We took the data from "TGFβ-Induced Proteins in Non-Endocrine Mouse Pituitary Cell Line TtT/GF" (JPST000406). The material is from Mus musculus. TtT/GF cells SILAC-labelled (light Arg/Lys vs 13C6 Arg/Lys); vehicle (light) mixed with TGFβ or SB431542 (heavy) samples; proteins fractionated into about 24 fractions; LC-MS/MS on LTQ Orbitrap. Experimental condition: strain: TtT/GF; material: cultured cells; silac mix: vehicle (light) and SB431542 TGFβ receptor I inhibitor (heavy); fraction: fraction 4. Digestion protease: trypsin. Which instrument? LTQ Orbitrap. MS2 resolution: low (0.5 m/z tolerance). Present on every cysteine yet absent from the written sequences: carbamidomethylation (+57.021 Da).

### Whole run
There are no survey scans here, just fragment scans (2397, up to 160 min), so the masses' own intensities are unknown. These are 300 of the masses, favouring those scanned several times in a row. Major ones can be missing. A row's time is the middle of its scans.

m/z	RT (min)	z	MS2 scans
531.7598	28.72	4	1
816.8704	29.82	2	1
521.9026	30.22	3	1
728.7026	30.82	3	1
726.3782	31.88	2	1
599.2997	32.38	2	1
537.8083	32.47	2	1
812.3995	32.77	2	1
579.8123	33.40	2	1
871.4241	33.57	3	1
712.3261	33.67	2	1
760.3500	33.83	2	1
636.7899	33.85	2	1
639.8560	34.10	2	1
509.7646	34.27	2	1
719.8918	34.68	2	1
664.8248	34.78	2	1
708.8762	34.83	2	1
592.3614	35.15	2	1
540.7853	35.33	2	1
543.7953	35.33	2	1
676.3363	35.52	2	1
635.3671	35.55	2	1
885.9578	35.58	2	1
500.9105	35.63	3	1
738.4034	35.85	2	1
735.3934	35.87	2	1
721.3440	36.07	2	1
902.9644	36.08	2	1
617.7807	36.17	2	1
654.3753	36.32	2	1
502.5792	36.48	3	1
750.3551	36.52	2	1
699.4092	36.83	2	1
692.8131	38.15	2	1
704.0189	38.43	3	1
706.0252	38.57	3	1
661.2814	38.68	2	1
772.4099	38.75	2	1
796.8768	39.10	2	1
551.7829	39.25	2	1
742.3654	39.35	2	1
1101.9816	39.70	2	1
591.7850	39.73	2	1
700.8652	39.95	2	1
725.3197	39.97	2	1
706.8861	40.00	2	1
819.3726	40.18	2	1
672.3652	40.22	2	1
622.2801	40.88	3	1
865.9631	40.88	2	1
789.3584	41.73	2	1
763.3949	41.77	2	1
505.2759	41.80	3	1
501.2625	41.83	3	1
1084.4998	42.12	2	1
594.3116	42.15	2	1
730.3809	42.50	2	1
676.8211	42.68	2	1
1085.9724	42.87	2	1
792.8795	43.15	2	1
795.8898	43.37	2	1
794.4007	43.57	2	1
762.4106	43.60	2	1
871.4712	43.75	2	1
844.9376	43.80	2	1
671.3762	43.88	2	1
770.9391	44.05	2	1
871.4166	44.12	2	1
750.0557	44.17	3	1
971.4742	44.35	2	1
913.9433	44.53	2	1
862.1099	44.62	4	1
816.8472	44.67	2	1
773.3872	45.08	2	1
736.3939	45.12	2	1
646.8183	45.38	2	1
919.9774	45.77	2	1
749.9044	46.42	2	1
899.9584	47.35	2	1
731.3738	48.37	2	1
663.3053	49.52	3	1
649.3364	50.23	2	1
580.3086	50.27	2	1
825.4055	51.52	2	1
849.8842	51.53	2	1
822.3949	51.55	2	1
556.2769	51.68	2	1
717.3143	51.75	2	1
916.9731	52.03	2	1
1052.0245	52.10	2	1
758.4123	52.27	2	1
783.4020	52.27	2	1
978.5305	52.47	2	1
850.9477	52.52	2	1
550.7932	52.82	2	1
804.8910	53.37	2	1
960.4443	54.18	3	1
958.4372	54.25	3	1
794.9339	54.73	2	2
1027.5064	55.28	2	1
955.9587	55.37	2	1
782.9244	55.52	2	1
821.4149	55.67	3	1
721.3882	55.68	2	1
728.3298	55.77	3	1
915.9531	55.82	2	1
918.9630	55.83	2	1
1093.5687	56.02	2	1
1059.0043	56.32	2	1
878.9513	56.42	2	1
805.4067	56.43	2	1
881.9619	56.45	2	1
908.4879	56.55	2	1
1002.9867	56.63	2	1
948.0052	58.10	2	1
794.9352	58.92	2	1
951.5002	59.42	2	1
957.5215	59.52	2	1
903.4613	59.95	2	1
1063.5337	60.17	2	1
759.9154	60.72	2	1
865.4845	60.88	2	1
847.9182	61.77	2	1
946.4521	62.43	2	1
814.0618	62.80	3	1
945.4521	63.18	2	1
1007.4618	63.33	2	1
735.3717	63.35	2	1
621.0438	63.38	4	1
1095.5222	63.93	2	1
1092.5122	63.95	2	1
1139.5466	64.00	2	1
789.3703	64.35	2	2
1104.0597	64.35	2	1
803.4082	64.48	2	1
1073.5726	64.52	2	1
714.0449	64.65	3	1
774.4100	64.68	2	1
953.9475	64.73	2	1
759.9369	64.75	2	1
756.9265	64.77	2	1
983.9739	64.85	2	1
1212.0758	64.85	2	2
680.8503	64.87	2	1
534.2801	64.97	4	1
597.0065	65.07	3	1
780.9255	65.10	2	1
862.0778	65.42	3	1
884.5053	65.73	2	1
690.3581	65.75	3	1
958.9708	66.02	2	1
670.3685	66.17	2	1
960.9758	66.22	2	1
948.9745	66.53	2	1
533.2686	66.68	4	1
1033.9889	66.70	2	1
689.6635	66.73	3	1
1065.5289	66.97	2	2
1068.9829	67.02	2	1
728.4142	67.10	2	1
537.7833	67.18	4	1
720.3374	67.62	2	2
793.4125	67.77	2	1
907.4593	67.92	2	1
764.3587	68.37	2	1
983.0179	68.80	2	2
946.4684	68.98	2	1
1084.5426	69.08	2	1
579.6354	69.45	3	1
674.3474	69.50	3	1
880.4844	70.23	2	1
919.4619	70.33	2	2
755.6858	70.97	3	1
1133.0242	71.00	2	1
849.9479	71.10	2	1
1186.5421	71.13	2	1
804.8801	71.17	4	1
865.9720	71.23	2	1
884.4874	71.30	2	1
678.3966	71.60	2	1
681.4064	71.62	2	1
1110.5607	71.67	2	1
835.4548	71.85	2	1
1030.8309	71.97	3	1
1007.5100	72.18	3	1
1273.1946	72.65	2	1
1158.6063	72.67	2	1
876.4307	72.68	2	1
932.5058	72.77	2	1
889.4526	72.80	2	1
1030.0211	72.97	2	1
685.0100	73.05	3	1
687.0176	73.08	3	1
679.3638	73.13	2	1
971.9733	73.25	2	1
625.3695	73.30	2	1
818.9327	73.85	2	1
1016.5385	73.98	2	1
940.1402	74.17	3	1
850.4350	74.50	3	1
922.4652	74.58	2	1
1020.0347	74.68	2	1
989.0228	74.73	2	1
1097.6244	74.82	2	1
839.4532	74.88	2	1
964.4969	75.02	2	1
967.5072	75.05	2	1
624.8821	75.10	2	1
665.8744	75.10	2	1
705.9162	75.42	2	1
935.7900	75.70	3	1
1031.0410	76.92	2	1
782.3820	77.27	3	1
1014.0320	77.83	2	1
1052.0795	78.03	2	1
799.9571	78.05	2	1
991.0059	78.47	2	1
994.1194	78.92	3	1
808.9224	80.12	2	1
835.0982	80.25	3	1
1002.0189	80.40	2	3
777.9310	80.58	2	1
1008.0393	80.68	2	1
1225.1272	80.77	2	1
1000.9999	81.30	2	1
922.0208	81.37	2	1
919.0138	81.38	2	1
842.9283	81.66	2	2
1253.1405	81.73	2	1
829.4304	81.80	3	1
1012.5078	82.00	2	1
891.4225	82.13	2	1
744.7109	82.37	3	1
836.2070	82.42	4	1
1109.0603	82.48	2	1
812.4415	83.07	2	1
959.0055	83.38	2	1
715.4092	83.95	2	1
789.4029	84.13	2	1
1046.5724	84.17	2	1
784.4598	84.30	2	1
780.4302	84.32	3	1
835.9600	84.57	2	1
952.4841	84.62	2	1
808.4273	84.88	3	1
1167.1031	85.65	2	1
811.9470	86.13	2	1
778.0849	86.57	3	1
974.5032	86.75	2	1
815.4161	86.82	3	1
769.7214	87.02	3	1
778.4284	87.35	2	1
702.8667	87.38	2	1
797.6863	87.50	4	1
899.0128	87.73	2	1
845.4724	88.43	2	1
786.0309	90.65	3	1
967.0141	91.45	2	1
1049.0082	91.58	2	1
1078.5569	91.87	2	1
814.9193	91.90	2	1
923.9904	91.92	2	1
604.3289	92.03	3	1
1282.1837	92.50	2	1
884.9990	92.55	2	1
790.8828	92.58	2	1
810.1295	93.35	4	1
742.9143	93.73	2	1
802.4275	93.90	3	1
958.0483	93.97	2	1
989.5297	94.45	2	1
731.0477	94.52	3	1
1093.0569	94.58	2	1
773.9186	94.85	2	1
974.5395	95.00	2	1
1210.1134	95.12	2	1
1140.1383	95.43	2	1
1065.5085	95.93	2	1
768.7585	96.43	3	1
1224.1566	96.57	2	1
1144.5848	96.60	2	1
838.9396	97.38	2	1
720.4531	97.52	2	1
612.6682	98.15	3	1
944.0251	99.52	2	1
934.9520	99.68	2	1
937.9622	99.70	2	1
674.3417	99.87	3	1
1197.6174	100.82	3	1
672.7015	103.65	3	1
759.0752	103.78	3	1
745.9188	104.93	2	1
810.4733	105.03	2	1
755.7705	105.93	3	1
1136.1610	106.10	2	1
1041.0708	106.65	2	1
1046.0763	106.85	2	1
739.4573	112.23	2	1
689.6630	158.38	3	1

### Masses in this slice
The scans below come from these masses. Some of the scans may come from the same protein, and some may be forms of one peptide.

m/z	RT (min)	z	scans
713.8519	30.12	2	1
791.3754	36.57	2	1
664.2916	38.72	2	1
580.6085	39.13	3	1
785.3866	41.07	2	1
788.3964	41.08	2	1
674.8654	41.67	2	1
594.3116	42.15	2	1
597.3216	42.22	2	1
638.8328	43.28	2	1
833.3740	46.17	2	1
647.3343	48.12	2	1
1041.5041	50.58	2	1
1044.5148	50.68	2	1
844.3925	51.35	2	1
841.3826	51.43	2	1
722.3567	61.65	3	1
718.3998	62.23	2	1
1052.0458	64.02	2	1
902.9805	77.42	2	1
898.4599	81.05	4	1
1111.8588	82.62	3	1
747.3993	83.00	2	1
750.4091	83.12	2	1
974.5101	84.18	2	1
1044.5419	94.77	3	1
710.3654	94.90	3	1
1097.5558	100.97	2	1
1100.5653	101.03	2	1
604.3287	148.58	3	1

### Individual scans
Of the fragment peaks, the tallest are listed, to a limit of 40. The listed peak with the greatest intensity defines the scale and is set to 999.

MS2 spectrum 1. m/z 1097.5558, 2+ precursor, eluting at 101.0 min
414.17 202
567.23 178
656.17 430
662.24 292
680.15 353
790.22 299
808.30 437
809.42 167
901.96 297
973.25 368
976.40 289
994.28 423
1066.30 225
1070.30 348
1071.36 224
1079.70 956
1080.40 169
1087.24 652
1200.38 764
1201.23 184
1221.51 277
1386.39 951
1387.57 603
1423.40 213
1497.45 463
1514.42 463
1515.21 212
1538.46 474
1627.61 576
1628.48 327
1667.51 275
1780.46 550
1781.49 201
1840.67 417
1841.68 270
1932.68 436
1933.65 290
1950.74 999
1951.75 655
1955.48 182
Marked peaks: 414.17 (y(4)); 656.17 (y(6)); 973.25 (y(9)); 1087.24 (y(10)); 1200.38 (y(11)); 1386.39 (y(12)); 1514.42 (y(13)); 1627.61 (y(14)); 1840.67 (y(16)); 680.15 (b(6)); 808.30 (b(7)); 994.28 (b(8)); 1221.51 (b(10)); 1423.40 (b(12)); 1538.46 (b(13)); 1667.51 (b(14)); 1780.46 (b(15)); 1950.74 (b(17)); 1070.30 (y(10)-17); 662.24 (b(6)-18); 790.22 (b(7)-18); 1932.68 (b(17)-18); 809.42 (b(7) M+1); 1071.36 (y(10)-17 M+1); 1201.23 (y(11) M+1); 1387.57 (y(12) M+1); 1628.48 (y(14) M+1); 1781.49 (b(15) M+1); 1841.68 (y(16) M+1); 1951.75 (b(17) M+1)
Leading candidate: HTDNVIQWLNAMDEIGLPK
Estimated confidence: 0.99
Source protein: Ras GTPase-activating-like protein IQGAP1 (Iqgap1, Q9JKF1)

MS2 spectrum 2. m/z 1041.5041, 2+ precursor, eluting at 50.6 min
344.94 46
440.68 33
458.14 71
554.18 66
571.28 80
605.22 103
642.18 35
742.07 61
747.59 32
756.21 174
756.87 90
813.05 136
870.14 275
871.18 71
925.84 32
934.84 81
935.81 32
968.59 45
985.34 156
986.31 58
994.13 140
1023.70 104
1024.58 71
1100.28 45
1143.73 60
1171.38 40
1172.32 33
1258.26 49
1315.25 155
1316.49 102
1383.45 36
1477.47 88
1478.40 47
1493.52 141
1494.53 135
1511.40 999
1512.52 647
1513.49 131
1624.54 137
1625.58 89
Marked peaks: 605.22 (y(5)); 742.07 (y(6)); 813.05 (y(7)); 870.14 (y(8)); 985.34 (y(9)); 1100.28 (y(10)); 1171.38 (y(11)); 1258.26 (y(12)); 1315.25 (y(13)); 1511.40 (y(15)); 756.21 (y(15)(2+)); 1624.54 (y(16)); 934.84 (y(18)(2+)); 344.94 (b(3)); 458.14 (b(4)); 571.28 (b(5)); 1477.47 (b(15)); 1493.52 (y(15)-18); 925.84 (y(18)-18(2+)); 554.18 (b(5)-17); 871.18 (y(8) M+1); 986.31 (y(9) M+1); 1172.32 (y(11) M+1); 1478.40 (b(15) M+1); 1494.53 (y(15)-18 M+1); 1512.52 (y(15) M+1); 1625.58 (y(16) M+1)
Leading candidate: NVMLLPVGSADDGAHSQNEK
Estimated confidence: 0.99
Source protein: Cytosolic non-specific dipeptidase (Cndp2, Q9D1A2)

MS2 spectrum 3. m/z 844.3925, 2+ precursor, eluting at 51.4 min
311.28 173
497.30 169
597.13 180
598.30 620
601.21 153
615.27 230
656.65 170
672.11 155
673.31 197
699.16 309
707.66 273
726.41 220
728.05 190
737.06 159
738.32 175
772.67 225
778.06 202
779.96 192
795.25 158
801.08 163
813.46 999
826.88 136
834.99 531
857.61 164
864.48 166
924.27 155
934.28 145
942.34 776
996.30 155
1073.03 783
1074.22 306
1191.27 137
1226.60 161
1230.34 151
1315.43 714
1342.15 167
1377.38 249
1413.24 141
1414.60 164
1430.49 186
Marked peaks: 311.28 (y(3)); 497.30 (y(5)); 598.30 (y(6)); 726.41 (y(7)); 813.46 (y(8)); 942.34 (y(9)); 601.21 (y(11)(2+)); 1315.43 (y(12)); 1414.60 (y(13)); 801.08 (y(14)(2+)); 615.27 (b(5)); 1191.27 (b(10)); 1377.38 (b(12)); 597.13 (b(5)-18); 1430.49 (b(13)-18); 834.99 (p-18(2+))
Leading candidate: SWVNQMESQTGEASK(+6.02)
Estimated confidence: 0.99
Source protein: Ras GTPase-activating-like protein IQGAP1 (Iqgap1, Q9JKF1)

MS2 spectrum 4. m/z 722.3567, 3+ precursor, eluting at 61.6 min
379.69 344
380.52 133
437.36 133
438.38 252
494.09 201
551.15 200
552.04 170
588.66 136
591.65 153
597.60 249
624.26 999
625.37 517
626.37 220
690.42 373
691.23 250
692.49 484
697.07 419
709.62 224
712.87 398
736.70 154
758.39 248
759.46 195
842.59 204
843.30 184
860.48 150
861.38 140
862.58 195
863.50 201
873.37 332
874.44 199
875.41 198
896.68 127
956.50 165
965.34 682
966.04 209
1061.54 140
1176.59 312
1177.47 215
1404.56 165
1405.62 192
Marked peaks: 551.15 (y(4)); 1061.54 (b(9)); 1176.59 (b(10)); 588.66 (b(10)(2+)); 736.70 (b(13)(2+)); 843.30 (y(8)-18); 956.50 (b(8)-18); 692.49 (b(12)-18(2+)); 842.59 (b(16)-18(2+)); 1177.47 (b(10) M+1)
Leading candidate: IEHLKEHSSDQPAAASMWK
Estimated confidence: 0.35

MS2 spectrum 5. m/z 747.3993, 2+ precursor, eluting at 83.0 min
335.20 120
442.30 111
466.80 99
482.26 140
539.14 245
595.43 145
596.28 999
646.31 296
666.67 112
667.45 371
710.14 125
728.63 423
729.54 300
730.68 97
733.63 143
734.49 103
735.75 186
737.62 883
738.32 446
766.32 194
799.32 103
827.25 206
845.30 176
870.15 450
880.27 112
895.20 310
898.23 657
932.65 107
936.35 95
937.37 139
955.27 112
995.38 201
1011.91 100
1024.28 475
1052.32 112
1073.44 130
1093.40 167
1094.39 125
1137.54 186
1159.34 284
Marked peaks: 335.20 (y(3)); 482.26 (y(4)); 539.14 (y(5)); 596.28 (y(6)); 667.45 (y(7)); 766.32 (y(8)); 895.20 (y(9)); 1024.28 (y(10)); 1137.54 (y(11)); 827.25 (b(8)); 898.23 (b(9)); 955.27 (b(10)); 1159.34 (b(12)); 710.14 (b(7)-18); 880.27 (b(9)-18); 937.37 (b(10)-18); 442.30 (a(5)); 738.32 (p-18(2+))
Leading candidate: VSGLLEEVAGGFTSK
Estimated confidence: 0.99
Source protein: DNA mismatch repair protein Msh6 (Msh6, P54276)

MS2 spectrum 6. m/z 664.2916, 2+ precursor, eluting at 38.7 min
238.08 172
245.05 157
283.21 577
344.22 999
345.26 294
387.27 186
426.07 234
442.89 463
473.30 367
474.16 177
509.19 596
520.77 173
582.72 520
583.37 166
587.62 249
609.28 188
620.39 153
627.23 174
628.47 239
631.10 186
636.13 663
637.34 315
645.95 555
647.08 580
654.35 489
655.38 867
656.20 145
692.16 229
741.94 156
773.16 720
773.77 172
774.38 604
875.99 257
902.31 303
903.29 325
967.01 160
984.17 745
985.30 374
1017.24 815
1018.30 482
Marked peaks: 344.22 (y(2)); 473.30 (y(3)); 636.13 (y(4)); 773.16 (y(5)); 387.27 (y(5)(2+)); 902.31 (y(6)); 1017.24 (y(7)); 509.19 (y(7)(2+)); 582.72 (y(8)(2+)); 426.07 (b(3)); 692.16 (b(5)); 984.17 (b(7)); 283.21 (a(2)); 655.38 (p-18(2+)); 985.30 (b(7) M+1); 1018.30 (y(7) M+1)
Leading candidate: YFDEHYEYR(+6.02)
Estimated confidence: 0.99
Source protein: Cyclin-dependent kinases regulatory subunit 2 (Cks2, P56390)

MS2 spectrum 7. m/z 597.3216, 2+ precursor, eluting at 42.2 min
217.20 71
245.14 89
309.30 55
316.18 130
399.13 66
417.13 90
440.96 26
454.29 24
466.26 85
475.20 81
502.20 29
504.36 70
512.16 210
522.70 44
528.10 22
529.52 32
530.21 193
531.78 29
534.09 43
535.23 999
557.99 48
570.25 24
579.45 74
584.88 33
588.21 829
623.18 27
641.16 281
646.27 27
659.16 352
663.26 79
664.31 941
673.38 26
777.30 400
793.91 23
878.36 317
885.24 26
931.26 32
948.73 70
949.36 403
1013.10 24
Marked peaks: 309.30 (y(2)); 535.23 (y(4)); 664.31 (y(5)); 777.30 (y(6)); 878.36 (y(7)); 949.36 (y(8)); 475.20 (y(8)(2+)); 531.78 (y(9)(2+)); 245.14 (b(2)); 316.18 (b(3)); 417.13 (b(4)); 530.21 (b(5)); 659.16 (b(6)); 885.24 (b(8)); 646.27 (y(5)-18); 466.26 (y(8)-18(2+)); 399.13 (b(4)-18); 512.16 (b(5)-18); 641.16 (b(6)-18); 217.20 (a(2)); 502.20 (a(5)); 588.21 (p-18(2+))
Leading candidate: MLATLEPEQR(+6.02)
Estimated confidence: 0.99
Source protein: Delta-1-pyrroline-5-carboxylate synthase (Aldh18a1, Q9Z110)

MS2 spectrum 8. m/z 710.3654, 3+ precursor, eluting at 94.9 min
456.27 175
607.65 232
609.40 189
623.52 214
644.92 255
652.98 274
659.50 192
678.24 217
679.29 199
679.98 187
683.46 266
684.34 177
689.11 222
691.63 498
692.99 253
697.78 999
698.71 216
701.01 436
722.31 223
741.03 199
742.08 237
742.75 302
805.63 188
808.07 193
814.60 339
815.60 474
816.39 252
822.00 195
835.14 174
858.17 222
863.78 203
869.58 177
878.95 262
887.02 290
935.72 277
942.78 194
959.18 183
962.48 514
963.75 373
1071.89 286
Marked peaks: none
Leading candidate: unknown

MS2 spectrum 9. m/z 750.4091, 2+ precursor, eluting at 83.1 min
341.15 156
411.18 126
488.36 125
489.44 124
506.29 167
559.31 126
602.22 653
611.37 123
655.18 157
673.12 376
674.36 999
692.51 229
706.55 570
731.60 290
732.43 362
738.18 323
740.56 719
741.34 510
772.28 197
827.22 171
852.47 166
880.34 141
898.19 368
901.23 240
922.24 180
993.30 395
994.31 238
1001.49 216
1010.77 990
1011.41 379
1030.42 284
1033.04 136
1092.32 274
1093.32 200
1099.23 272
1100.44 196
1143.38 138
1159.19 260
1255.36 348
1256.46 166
Relative to scan 5, this peptide measures about 6.02 Da heavier. Recurring here: scan 5's b(8), b(9) and b(12). Shifted by that mass: that scan's y(3) to 341.15, y(6) to 602.22, y(7) to 673.12, y(8) to 772.28, y(9) to 901.23.
Marked peaks: 341.15 (y(3)); 602.22 (y(6)); 673.12 (y(7)); 772.28 (y(8)); 901.23 (y(9)); 1030.42 (y(10)); 1143.38 (y(11)); 827.22 (b(8)); 898.19 (b(9)); 1159.19 (b(12)); 655.18 (y(7)-18); 880.34 (b(9)-18)
Leading candidate: VSGLLEEVAGGFTSK(+6.02)
Estimated confidence: 0.99
Source protein: DNA mismatch repair protein Msh6 (Msh6, P54276)

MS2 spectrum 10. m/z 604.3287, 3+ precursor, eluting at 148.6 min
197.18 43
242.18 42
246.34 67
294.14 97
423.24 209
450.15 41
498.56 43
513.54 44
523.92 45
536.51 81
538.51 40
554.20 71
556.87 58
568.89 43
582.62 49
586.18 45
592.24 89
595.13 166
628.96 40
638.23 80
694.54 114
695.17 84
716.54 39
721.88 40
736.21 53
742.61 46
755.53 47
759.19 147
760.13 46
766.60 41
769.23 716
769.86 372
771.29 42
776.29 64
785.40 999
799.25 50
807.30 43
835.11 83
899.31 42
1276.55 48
Marked peaks: 294.14 (y(2)); 423.24 (y(3)); 536.51 (y(4)); 736.21 (y(6)); 899.31 (y(7)); 450.15 (y(7)(2+)); 785.40 (y(15)(2+)); 835.11 (y(16)(2+)); 242.18 (b(3)); 554.20 (b(7)); 799.25 (b(10)); 538.51 (b(12)(2+)); 638.23 (b(14)(2+)); 694.54 (b(15)(2+)); 759.19 (b(16)(2+)); 776.29 (y(15)-18(2+))
Leading candidate: AAVPSGASTGIYEALELR(+6.02)
Estimated confidence: 0.99
Source protein: Alpha-enolase (Eno1, P17182) (or a close relative)

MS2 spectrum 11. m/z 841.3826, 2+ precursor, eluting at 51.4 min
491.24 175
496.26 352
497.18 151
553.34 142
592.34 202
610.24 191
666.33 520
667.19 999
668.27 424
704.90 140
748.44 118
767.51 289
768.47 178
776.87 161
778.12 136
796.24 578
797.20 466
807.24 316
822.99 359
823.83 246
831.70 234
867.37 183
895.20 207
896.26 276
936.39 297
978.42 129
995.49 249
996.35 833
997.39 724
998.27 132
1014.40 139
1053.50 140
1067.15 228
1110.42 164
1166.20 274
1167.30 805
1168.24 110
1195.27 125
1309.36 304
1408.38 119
Compared with scan 3, the neutral mass is about 6.02 Da lighter. Shifted by that mass: that scan's y(5) to 491.24, y(6) to 592.34, y(8) to 807.24, y(9) to 936.39, y(12) to 1309.36.
Marked peaks: 491.24 (y(5)); 592.34 (y(6)); 807.24 (y(8)); 936.39 (y(9)); 1067.15 (y(10)); 1195.27 (y(11)); 1309.36 (y(12)); 1408.38 (y(13)); 704.90 (y(13)(2+))
Leading candidate: SWVNQMESQTGEASK
Estimated confidence: 0.90
Source protein: Ras GTPase-activating-like protein IQGAP1 (Iqgap1, Q9JKF1)

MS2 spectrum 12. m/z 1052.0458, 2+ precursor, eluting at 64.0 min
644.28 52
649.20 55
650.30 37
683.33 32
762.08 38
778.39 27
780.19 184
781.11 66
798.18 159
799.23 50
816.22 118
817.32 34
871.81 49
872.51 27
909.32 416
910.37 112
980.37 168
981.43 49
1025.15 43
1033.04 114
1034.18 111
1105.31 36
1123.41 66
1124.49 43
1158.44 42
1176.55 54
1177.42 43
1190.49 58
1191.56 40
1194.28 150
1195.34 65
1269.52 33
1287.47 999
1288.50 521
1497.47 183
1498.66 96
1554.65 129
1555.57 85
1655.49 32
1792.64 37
Marked peaks: 683.33 (y(7)); 909.32 (y(9)); 980.37 (y(10)); 1190.49 (y(12)); 1287.47 (y(13)); 644.28 (y(13)(2+)); 1554.65 (y(16)); 871.81 (y(18)(2+)); 816.22 (b(9)); 1123.41 (b(12)); 1194.28 (b(13)); 1792.64 (b(19)); 1269.52 (y(13)-18); 798.18 (b(9)-18); 1105.31 (b(12)-18); 1176.55 (b(13)-18); 817.32 (b(9) M+1); 910.37 (y(9) M+1); 981.43 (y(10) M+1); 1124.49 (b(12) M+1); 1177.42 (b(13)-18 M+1); 1191.56 (y(12) M+1); 1195.34 (b(13) M+1); 1288.50 (y(13) M+1); 1555.57 (y(16) M+1)
Leading candidate: TGAMSTGPLPPLAPEGESVASK(+6.02)
Estimated confidence: 0.90
Source protein: Latent-transforming growth factor beta-binding protein 3 (Ltbp3, Q61810)

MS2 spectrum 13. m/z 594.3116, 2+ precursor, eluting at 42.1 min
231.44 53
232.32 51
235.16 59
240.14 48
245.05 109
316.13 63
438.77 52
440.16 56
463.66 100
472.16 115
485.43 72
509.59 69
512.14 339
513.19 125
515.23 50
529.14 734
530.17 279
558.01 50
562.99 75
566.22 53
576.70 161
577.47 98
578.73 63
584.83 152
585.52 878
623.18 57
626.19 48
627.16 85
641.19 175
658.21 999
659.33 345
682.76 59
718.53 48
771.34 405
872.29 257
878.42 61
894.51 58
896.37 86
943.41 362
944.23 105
Against scan 7, this peptide measures about 6.02 Da lighter. The peaks in common include that scan's b(2) and b(3). Moved by the same mass: that scan's y(4) to 529.14, y(5) to 658.21, y(6) to 771.34, y(7) to 872.29, y(8) to 943.41.
Marked peaks: 529.14 (y(4)); 658.21 (y(5)); 771.34 (y(6)); 872.29 (y(7)); 943.41 (y(8)); 472.16 (y(8)(2+)); 245.05 (b(2)); 316.13 (b(3)); 512.14 (y(4)-17 or b(5)-18); 641.19 (y(5)-17 or b(6)-18); 585.52 (p-18(2+)); 944.23 (y(8) M+1)
Leading candidate: MLATLEPEQR
Estimated confidence: 0.99
Source protein: Delta-1-pyrroline-5-carboxylate synthase (Aldh18a1, Q9Z110)

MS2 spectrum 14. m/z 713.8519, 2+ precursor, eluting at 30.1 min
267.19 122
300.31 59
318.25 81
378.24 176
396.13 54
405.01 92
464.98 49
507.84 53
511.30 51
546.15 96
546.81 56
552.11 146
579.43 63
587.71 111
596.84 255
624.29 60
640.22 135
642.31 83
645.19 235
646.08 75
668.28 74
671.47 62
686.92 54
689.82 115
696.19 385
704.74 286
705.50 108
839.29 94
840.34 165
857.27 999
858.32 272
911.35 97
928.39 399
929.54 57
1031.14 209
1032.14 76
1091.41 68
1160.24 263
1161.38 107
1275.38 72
Marked peaks: 267.19 (y(2)); 396.13 (y(3)); 511.30 (y(4)); 645.19 (y(5)); 857.27 (y(7)); 928.39 (y(8)); 464.98 (y(8)(2+)); 1091.41 (y(9)); 546.15 (y(9)(2+)); 596.84 (y(10)(2+)); 640.22 (y(11)(2+)); 1031.14 (b(9)); 1160.24 (b(10)); 839.29 (y(7)-18); 840.34 (y(7)-17); 911.35 (y(8)-17); 587.71 (y(10)-18(2+)); 552.11 (b(5)-18); 704.74 (p-18(2+)); 646.08 (y(5) M+1); 858.32 (y(7) M+1); 929.54 (y(8) M+1); 1032.14 (b(9) M+1); 1161.38 (b(10) M+1)
Leading candidate: FSTYAPDK(+6.02)DENK(+6.02)
Estimated confidence: 0.99
Source protein: Zinc finger CCCH domain-containing protein 15 (Zc3h15, Q3TIV5)

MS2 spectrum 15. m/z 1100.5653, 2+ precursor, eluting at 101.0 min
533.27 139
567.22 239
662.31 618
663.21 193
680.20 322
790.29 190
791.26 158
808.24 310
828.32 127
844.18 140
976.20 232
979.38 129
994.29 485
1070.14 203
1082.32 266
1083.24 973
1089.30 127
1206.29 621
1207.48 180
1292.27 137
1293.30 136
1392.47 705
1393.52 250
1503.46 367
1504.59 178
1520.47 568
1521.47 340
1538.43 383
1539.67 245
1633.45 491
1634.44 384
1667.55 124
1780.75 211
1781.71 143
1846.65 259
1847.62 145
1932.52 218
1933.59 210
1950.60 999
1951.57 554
Relative to scan 1, this peptide measures about 6.02 Da heavier. Recurring here: that scan's b(6), b(7), b(8), b(13), b(14), b(15) and b(17). Shifted by that mass: scan 1's y(6) to 662.31, y(9) to 979.38, y(11) to 1206.29, y(12) to 1392.47, y(13) to 1520.47.
Marked peaks: 533.27 (y(5)); 662.31 (y(6)); 979.38 (y(9)); 1206.29 (y(11)); 1392.47 (y(12)); 1520.47 (y(13)); 1633.45 (y(14)); 1846.65 (y(16)); 567.22 (b(5)); 680.20 (b(6)); 808.24 (b(7)); 994.29 (b(8)); 1292.27 (b(11)); 1538.43 (b(13)); 1667.55 (b(14)); 1780.75 (b(15)); 1950.60 (b(17)); 790.29 (b(7)-18); 976.20 (b(8)-18); 1089.30 (b(9)-18); 1932.52 (b(17)-18); 1207.48 (y(11) M+1); 1293.30 (b(11) M+1); 1393.52 (y(12) M+1); 1521.47 (y(13) M+1); 1634.44 (y(14) M+1); 1781.71 (b(15) M+1); 1847.62 (y(16) M+1); 1933.59 (b(17)-18 M+1); 1951.57 (b(17) M+1)
Leading candidate: HTDNVIQWLNAMDEIGLPK(+6.02)
Estimated confidence: 0.99
Source protein: Ras GTPase-activating-like protein IQGAP1 (Iqgap1, Q9JKF1)

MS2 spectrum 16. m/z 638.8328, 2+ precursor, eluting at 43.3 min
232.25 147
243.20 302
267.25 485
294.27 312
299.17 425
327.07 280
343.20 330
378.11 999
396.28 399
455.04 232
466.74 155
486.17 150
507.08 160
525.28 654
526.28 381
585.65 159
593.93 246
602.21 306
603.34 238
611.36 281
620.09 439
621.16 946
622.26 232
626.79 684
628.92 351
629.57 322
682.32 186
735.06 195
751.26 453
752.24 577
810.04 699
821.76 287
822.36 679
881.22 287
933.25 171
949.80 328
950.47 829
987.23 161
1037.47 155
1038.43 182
Marked peaks: 267.25 (y(2)); 396.28 (y(3)); 525.28 (y(4)); 751.26 (y(6)); 822.36 (y(7)); 950.47 (y(8)); 327.07 (b(2)); 455.04 (b(3)); 752.24 (b(6)); 881.22 (b(7)); 507.08 (y(4)-18); 466.74 (y(8)-18(2+)); 299.17 (a(2)); 611.36 (a(5)); 629.57 (p-18(2+))
Leading candidate: YYQAILEENK(+6.02)
Estimated confidence: 0.99
Source protein: Tubulin--tyrosine ligase-like protein 12 (Ttll12, Q3UDE2)

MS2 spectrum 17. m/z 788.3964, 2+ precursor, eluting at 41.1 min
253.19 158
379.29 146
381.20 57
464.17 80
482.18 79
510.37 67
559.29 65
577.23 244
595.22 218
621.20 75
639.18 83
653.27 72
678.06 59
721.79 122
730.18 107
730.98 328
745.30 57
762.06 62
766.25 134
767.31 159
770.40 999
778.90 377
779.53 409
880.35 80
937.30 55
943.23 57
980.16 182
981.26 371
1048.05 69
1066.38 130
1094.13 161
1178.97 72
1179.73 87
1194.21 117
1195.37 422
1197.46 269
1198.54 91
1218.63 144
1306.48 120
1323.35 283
Marked peaks: 379.29 (y(3)); 510.37 (y(4)); 639.18 (y(5)); 767.31 (y(6)); 880.35 (y(7)); 981.26 (y(8)); 1195.37 (y(10)); 1323.35 (y(11)); 730.98 (y(12)(2+)); 253.19 (b(2)); 381.20 (b(3)); 482.18 (b(4)); 595.22 (b(5)); 937.30 (b(8)); 1066.38 (b(9)); 1197.46 (b(10)); 621.20 (y(5)-18); 1306.48 (y(11)-17); 653.27 (y(11)-18(2+)); 721.79 (y(12)-18(2+)); 464.17 (b(4)-18); 577.23 (b(5)-18); 678.06 (b(6)-18); 779.53 (p-18(2+)); 1198.54 (b(10) M+1)
Leading candidate: DHQTITIQEMPEK(+6.02)
Estimated confidence: 0.99
Source protein: DNA replication licensing factor MCM3 (Mcm3, P25206)

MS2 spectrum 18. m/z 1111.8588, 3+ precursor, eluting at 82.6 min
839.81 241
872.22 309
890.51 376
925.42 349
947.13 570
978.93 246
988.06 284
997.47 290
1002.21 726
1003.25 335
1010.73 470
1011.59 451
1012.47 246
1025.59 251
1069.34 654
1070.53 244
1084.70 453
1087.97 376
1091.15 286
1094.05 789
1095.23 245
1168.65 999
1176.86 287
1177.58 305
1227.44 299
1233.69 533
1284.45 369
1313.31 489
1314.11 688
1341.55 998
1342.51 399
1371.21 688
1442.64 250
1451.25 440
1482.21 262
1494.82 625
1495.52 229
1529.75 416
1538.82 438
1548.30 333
Marked peaks: 925.42 (y(9)); 1012.47 (y(10)); 1069.34 (y(11)); 1227.44 (y(13)); 1284.45 (y(14)); 1341.55 (y(15)); 839.81 (y(18)(2+)); 890.51 (y(19)(2+)); 947.13 (y(20)(2+)); 1010.73 (y(21)(2+)); 1084.70 (y(22)(2+)); 1177.58 (y(24)(2+)); 1314.11 (y(26)(2+)); 1371.21 (y(27)(2+)); 1451.25 (y(28)(2+)); 1494.82 (y(29)(2+)); 1313.31 (b(11)); 1025.59 (b(18)(2+)); 1091.15 (b(9)-18); 988.06 (b(17)-18(2+)); 1482.21 (b(29)-18(2+)); 1233.69 (y(25)(2+) or b(24)(2+)); 1442.64 (y(28)-17(2+) or y(28)-18(2+)); 1070.53 (y(11) M+1); 1342.51 (y(15) M+1)
Leading candidate: ESESCDCLQGFQLTHSLGGGTGSGMGTLLISK(+6.02)
Estimated confidence: 0.99
Source protein: Tubulin beta-2A chain (Tubb2a, Q7TMM9) (or a close relative)

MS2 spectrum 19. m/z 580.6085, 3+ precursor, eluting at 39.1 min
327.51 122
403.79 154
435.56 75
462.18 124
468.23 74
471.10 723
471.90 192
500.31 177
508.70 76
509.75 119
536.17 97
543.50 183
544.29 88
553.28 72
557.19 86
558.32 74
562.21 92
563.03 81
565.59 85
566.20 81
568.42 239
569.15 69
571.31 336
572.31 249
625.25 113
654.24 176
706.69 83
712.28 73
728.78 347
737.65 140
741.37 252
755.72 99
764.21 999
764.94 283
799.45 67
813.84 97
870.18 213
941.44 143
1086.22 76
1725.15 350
Marked peaks: 557.19 (y(5)); 654.24 (y(6)); 327.51 (y(6)(2+)); 741.37 (y(7)); 941.44 (y(9)); 471.10 (y(9)(2+)); 737.65 (y(14)(2+)); 625.25 (b(5)); 712.28 (b(6)); 799.45 (b(7)); 500.31 (b(9)(2+)); 1086.22 (b(10)); 543.50 (b(10)(2+)); 462.18 (y(9)-18(2+)); 728.78 (y(14)-18(2+)); 870.18 (y(8) or b(8))
Leading candidate: MK(+6.02)PDFSSAESPEMSGK(+6.02)
Estimated confidence: 0.99
Source protein: Dehydrogenase/reductase SDR family member 1 (Dhrs1, Q99L04)

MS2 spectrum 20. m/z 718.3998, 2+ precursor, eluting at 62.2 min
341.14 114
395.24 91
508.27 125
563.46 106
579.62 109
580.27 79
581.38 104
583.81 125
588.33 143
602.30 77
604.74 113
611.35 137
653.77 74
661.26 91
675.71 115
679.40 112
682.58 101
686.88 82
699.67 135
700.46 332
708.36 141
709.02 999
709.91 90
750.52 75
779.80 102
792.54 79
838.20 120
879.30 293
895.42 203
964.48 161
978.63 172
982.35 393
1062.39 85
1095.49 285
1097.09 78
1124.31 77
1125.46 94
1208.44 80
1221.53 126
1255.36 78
Marked peaks: 581.38 (y(5)); 895.42 (y(8)); 982.35 (y(9)); 1095.49 (y(10)); 1208.44 (y(11)); 604.74 (y(11)(2+)); 661.26 (y(12)(2+)); 341.14 (b(3)); 1255.36 (b(12)); 964.48 (y(9)-18); 580.27 (b(6)-18)
Leading candidate: NLLLSGEQLEASR(+6.02)
Estimated confidence: 0.99
Source protein: Sideroflexin-3 (Sfxn3, Q91V61)

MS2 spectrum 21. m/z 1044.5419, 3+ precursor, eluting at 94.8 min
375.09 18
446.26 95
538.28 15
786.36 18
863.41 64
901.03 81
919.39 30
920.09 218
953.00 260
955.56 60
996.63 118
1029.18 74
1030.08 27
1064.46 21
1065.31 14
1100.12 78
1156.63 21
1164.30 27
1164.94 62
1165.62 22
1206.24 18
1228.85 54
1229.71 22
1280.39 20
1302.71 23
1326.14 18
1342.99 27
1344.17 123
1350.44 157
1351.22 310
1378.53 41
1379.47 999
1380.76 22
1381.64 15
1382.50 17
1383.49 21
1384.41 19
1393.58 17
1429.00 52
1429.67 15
Marked peaks: 446.26 (y(4)); 863.41 (y(16)(2+)); 955.56 (y(18)(2+)); 1029.18 (y(19)(2+)); 1100.12 (y(21)(2+)); 1164.94 (y(22)(2+)); 1228.85 (y(23)(2+)); 1350.44 (y(25)(2+)); 901.03 (y(25)(3+)); 1379.47 (y(26)(2+)); 1429.00 (y(27)(2+)); 953.00 (y(27)(3+)); 996.63 (y(28)(3+)); 920.09 (y(17)(2+) or y(26)(3+))
Leading candidate: GSMVGPFQEAAFALPVSGMDK(+6.02)PVFTDPPVK(+6.02)
Estimated confidence: 0.90
Source protein: Peptidyl-prolyl cis-trans isomerase NIMA-interacting 4 (Pin4, Q9CWW6)

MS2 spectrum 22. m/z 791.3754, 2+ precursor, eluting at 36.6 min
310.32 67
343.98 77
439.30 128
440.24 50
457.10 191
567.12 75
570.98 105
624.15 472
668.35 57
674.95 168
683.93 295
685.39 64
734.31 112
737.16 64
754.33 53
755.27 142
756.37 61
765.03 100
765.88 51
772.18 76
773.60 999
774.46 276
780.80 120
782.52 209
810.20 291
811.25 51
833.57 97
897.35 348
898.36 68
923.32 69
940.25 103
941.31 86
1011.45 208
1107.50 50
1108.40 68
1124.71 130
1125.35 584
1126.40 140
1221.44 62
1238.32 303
Marked peaks: 567.12 (y(4)); 624.15 (y(5)); 810.20 (y(6)); 897.35 (y(7)); 1011.45 (y(8)); 1125.35 (y(9)); 1238.32 (y(10)); 683.93 (y(11)(2+)); 734.31 (y(12)(2+)); 343.98 (b(3)); 457.10 (b(4)); 570.98 (b(5)); 772.18 (b(7)); 1108.40 (y(9)-17); 1221.44 (y(10)-17); 754.33 (b(7)-18); 755.27 (b(7)-17); 940.25 (b(8)-18); 782.52 (p-18(2+)); 756.37 (b(7)-17 M+1); 811.25 (y(6) M+1); 898.36 (y(7) M+1); 1126.40 (y(9) M+1)
Leading candidate: NTQINNSWGQEER(+6.02)
Estimated confidence: 0.99
Source protein: Galectin-9 (Lgals9, O08573)

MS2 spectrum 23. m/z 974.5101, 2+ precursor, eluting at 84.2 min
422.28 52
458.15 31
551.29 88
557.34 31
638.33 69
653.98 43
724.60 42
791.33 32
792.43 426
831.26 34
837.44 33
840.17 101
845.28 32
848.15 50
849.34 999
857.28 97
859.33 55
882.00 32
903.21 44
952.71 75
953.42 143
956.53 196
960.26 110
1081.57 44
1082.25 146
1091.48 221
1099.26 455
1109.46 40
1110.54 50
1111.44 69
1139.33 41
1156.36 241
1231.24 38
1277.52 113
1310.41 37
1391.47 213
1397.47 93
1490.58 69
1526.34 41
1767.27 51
Marked peaks: 422.28 (y(3)); 551.29 (y(4)); 638.33 (y(5)); 792.43 (y(7)); 849.34 (y(8)); 1091.48 (y(10)); 1277.52 (y(11)); 1391.47 (y(12)); 1490.58 (y(13)); 859.33 (y(15)(2+)); 458.15 (b(4)); 557.34 (b(5)); 857.28 (b(7)); 1099.26 (b(9)); 1156.36 (b(10)); 1310.41 (b(12)); 1397.47 (b(13)); 831.26 (y(8)-18); 960.26 (y(9)-18); 840.17 (b(7)-17); 953.42 (b(8)-17); 1081.57 (b(9)-18); 1082.25 (b(9)-17); 1139.33 (b(10)-17)
Leading candidate: VMQVVNWLEGPGSEQLR(+6.02)
Estimated confidence: 0.99
Source protein: SEC14 domain and spectrin repeat-containing protein 1 (Sestd1, Q80UK0)

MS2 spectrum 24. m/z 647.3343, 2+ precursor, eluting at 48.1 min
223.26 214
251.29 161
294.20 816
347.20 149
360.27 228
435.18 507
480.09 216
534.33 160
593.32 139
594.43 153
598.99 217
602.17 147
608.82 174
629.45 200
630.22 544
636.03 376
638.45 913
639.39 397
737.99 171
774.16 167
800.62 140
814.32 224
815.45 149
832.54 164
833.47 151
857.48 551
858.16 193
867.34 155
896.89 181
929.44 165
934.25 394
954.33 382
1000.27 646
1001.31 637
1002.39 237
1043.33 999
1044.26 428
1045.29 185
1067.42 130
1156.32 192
Marked peaks: 294.20 (y(2)); 814.32 (y(6)); 929.44 (y(7)); 1043.33 (y(8)); 1156.32 (y(9)); 480.09 (b(4)); 593.32 (b(5)); 1000.27 (b(8)); 347.20 (b(3)-18); 867.34 (b(7)-18); 638.45 (p-18(2+)); 815.45 (y(6) M+1); 1044.26 (y(8) M+1)
Leading candidate: HINDLYEDLR(+6.02)
Estimated confidence: 0.99
Source protein: Microtubule-actin cross-linking factor 1, isoforms 1/2/3/4 (Macf1, Q9QXZ0)

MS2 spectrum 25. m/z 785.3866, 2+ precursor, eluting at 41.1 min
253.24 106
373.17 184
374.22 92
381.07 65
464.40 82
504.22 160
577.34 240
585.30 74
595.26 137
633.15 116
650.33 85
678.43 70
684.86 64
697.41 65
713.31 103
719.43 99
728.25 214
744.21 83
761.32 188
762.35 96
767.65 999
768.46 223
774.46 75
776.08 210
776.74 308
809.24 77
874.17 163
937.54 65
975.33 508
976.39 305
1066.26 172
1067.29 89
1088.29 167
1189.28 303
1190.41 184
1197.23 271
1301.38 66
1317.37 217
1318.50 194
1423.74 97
Compared with scan 17, this peptide measures about 6.02 Da lighter. Shared peaks include scan 17's b(2), b(8), b(9) and b(10). Moved by the same mass: that scan's y(3) to 373.17, y(4) to 504.22, y(5) to 633.15, y(6) to 761.32, y(7) to 874.17.
Marked peaks: 373.17 (y(3)); 504.22 (y(4)); 633.15 (y(5)); 761.32 (y(6)); 874.17 (y(7)); 975.33 (y(8)); 1088.29 (y(9)); 1189.28 (y(10)); 1317.37 (y(11)); 728.25 (y(12)(2+)); 253.24 (b(2)); 809.24 (b(7)); 937.54 (b(8)); 1066.26 (b(9)); 1197.23 (b(10)); 1423.74 (b(12)); 744.21 (y(6)-17); 650.33 (y(11)-18(2+)); 577.34 (b(5)-18); 678.43 (b(6)-18); 595.26 (b(5) or y(10)(2+)); 776.08 (p-18(2+)); 762.35 (y(6) M+1); 976.39 (y(8) M+1); 1067.29 (b(9) M+1); 1190.41 (y(10) M+1); 1318.50 (y(11) M+1)
Leading candidate: DHQTITIQEMPEK
Estimated confidence: 0.99
Source protein: DNA replication licensing factor MCM3 (Mcm3, P25206)

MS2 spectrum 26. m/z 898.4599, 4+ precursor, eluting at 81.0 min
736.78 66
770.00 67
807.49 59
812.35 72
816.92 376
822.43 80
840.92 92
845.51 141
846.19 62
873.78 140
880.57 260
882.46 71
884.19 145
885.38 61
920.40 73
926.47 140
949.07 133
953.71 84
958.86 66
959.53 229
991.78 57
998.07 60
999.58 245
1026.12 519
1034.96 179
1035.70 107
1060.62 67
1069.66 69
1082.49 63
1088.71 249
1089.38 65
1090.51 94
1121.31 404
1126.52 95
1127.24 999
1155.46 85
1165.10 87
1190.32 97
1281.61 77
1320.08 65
Marked peaks: 884.19 (y(8)); 949.07 (y(17)(2+)); 1034.96 (y(19)(2+)); 1155.46 (y(21)(2+)); 1320.08 (y(24)(2+)); 880.57 (y(24)(3+)); 926.47 (y(25)(3+)); 1069.66 (y(29)(3+)); 1088.71 (y(30)(3+)); 1127.24 (y(31)(3+)); 1281.61 (b(12)); 1082.49 (y(10)-18); 882.46 (y(16)-18(2+)); 999.58 (y(9) or y(18)(2+)); 1026.12 (y(28)(3+) or y(19)-18(2+)); 885.38 (y(8) M+1)
Leading candidate: VLDGMTVVHSIELQATDGHDR(+6.02)PLTDCTIVNSGK(+6.02)
Estimated confidence: 0.90
Source protein: Peptidyl-prolyl cis-trans isomerase C (Ppic, P30412)

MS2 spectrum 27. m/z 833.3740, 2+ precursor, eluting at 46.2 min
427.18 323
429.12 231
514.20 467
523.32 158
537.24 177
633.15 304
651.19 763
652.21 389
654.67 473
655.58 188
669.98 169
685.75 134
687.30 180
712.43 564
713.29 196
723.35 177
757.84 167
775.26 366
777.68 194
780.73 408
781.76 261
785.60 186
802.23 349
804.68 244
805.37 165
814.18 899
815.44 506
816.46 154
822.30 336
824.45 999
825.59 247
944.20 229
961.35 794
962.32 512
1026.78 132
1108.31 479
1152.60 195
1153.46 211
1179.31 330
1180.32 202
Marked peaks: 427.18 (y(3)); 514.20 (y(4)); 651.19 (y(5)); 814.18 (y(6)); 961.35 (y(7)); 1108.31 (y(8)); 1179.31 (y(9)); 654.67 (y(10)(2+)); 712.43 (y(11)(2+)); 1152.60 (b(9)); 687.30 (b(6)-18); 824.45 (p-18(2+)); 652.21 (y(5) M+1); 962.32 (y(7) M+1); 1180.32 (y(9) M+1)
Leading candidate: LEDEAFFYHSNCK(+6.02)
Estimated confidence: 0.99
Source protein: Thymocyte nuclear protein 1 (Thyn1, Q91YJ3)

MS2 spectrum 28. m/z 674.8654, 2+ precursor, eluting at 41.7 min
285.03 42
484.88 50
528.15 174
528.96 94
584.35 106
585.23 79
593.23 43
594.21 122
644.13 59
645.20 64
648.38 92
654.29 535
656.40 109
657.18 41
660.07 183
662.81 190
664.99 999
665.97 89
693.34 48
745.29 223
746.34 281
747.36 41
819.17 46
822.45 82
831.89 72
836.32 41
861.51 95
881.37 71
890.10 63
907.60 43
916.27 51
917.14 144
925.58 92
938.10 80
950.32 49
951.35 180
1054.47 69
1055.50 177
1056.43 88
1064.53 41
Marked peaks: 594.21 (y(5)); 693.34 (y(6)); 822.45 (y(7)); 951.35 (y(8)); 1064.53 (y(9)); 285.03 (b(3)); 656.40 (b(6))
Leading candidate: VNAIEEVNNNVK(+6.02)
Estimated confidence: 0.85
Source protein: ADP-ribosylation factor-binding protein GGA1 (Gga1, Q8R0H9)

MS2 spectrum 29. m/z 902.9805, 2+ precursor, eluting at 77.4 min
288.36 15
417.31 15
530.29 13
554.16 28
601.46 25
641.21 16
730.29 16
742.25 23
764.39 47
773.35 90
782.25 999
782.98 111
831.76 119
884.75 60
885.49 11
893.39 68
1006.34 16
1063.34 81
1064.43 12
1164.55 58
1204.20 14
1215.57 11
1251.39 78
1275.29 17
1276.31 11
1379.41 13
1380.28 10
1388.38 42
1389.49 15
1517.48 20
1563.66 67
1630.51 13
Against scan 10, this peptide measures about 6.02 Da lighter. Shared peaks include scan 10's b(7). Shifted by that mass, divided by the ion's charge: that scan's y(4) to 530.29, y(6) to 730.29, y(7) to 893.39, y(15)(2+) to 782.25, y(16)(2+) to 831.76.
Marked peaks: 530.29 (y(4)); 601.46 (y(5)); 730.29 (y(6)); 893.39 (y(7)); 1006.34 (y(8)); 1063.34 (y(9)); 1164.55 (y(10)); 1251.39 (y(11)); 1563.66 (y(15)); 782.25 (y(15)(2+)); 831.76 (y(16)(2+)); 554.16 (b(7)); 641.21 (b(8)); 742.25 (b(9)); 1388.38 (b(15)); 773.35 (y(15)-18(2+)); 1064.43 (y(9) M+1); 1389.49 (b(15) M+1)
Leading candidate: AAVPSGASTGIYEALELR
Estimated confidence: 0.99
Source protein: Alpha-enolase (Eno1, P17182) (or a close relative)

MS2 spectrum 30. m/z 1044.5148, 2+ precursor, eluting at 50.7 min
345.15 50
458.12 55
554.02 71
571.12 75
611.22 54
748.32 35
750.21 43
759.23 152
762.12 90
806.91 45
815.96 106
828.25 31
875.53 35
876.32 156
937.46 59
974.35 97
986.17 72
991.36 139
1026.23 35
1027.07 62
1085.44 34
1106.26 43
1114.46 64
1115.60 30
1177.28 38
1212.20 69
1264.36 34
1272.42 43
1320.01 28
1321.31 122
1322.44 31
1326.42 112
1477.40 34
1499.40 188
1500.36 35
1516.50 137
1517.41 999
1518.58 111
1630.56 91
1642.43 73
Compared with scan 2, the neutral mass is about 6.02 Da heavier. Recurring here: that scan's b(3), b(4), b(5) and b(15). Shifted by that mass: that scan's y(5) to 611.22, y(6) to 748.32, y(8) to 876.32, y(9) to 991.36, y(10) to 1106.26.
Marked peaks: 611.22 (y(5)); 748.32 (y(6)); 876.32 (y(8)); 991.36 (y(9)); 1106.26 (y(10)); 1177.28 (y(11)); 1264.36 (y(12)); 1321.31 (y(13)); 1517.41 (y(15)); 759.23 (y(15)(2+)); 1630.56 (y(16)); 815.96 (y(16)(2+)); 345.15 (b(3)); 458.12 (b(4)); 571.12 (b(5)); 1212.20 (b(12)); 1477.40 (b(15)); 974.35 (y(9)-17); 1499.40 (y(15)-18); 806.91 (y(16)-18(2+)); 1500.36 (y(15)-18 M+1); 1518.58 (y(15) M+1)
Leading candidate: NVMLLPVGSADDGAHSQNEK(+6.02)
Estimated confidence: 0.99
Source protein: Cytosolic non-specific dipeptidase (Cndp2, Q9D1A2)

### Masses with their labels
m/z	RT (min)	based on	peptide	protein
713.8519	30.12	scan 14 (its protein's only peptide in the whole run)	FSTYAPDK(+6.02)DENK(+6.02)	Zc3h15 (rests on one peptide)
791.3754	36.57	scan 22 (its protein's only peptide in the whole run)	NTQINNSWGQEER(+6.02)	Lgals9 (rests on one peptide)
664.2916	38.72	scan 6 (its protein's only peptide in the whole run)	YFDEHYEYR(+6.02)	Cks2 (rests on one peptide)
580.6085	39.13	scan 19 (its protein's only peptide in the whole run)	MK(+6.02)PDFSSAESPEMSGK(+6.02)	Dhrs1 (rests on one peptide)
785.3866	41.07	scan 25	DHQTITIQEMPEK	Mcm3
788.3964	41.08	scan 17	DHQTITIQEMPEK(+6.02)	Mcm3
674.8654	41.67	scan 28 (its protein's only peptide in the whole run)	VNAIEEVNNNVK(+6.02)	Gga1 (rests on one peptide)
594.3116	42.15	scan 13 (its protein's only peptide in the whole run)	MLATLEPEQR	Aldh18a1 (rests on one peptide)
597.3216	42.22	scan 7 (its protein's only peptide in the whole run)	MLATLEPEQR(+6.02)	Aldh18a1 (rests on one peptide)
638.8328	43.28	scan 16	YYQAILEENK(+6.02)	Ttll12
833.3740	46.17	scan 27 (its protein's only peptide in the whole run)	LEDEAFFYHSNCK(+6.02)	Thyn1 (rests on one peptide)
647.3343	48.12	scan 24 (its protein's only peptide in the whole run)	HINDLYEDLR(+6.02)	Macf1 (rests on one peptide)
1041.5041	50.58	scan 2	NVMLLPVGSADDGAHSQNEK	Cndp2
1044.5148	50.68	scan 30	NVMLLPVGSADDGAHSQNEK(+6.02)	Cndp2
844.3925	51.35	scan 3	SWVNQMESQTGEASK(+6.02)	Iqgap1
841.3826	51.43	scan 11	SWVNQMESQTGEASK	Iqgap1
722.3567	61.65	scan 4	IEHLKEHSSDQPAAASMWK (only a guess)	-
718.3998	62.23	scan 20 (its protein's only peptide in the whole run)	NLLLSGEQLEASR(+6.02)	Sfxn3 (rests on one peptide)
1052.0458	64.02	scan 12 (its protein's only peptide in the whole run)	TGAMSTGPLPPLAPEGESVASK(+6.02)	Ltbp3 (rests on one peptide)
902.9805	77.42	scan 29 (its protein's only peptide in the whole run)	AAVPSGASTGIYEALELR	Eno1 (or a close relative) (rests on one peptide)
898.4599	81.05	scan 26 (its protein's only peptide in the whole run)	VLDGMTVVHSIELQATDGHDR(+6.02)PLTDCTIVNSGK(+6.02)	Ppic (rests on one peptide)
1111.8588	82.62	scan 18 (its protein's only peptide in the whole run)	ESESCDCLQGFQLTHSLGGGTGSGMGTLLISK(+6.02)	Tubb2a (or a close relative) (rests on one peptide)
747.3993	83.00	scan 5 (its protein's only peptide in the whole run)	VSGLLEEVAGGFTSK	Msh6 (rests on one peptide)
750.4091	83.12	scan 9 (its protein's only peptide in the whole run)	VSGLLEEVAGGFTSK(+6.02)	Msh6 (rests on one peptide)
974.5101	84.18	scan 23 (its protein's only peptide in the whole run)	VMQVVNWLEGPGSEQLR(+6.02)	Sestd1 (rests on one peptide)
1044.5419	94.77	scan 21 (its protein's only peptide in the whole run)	GSMVGPFQEAAFALPVSGMDK(+6.02)PVFTDPPVK(+6.02)	Pin4 (rests on one peptide)
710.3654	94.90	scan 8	unlabelled	-
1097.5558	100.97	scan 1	HTDNVIQWLNAMDEIGLPK	Iqgap1
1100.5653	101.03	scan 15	HTDNVIQWLNAMDEIGLPK(+6.02)	Iqgap1
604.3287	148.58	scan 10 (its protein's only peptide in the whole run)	AAVPSGASTGIYEALELR(+6.02)	Eno1 (or a close relative) (rests on one peptide)

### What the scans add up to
- Scans 1, 3, 11 and 15: 2 peptides of Ras GTPase-activating-like protein IQGAP1 (Iqgap1, Q9JKF1). These scans cover residues 112-130 and 1097-1111 of its 1657 residues.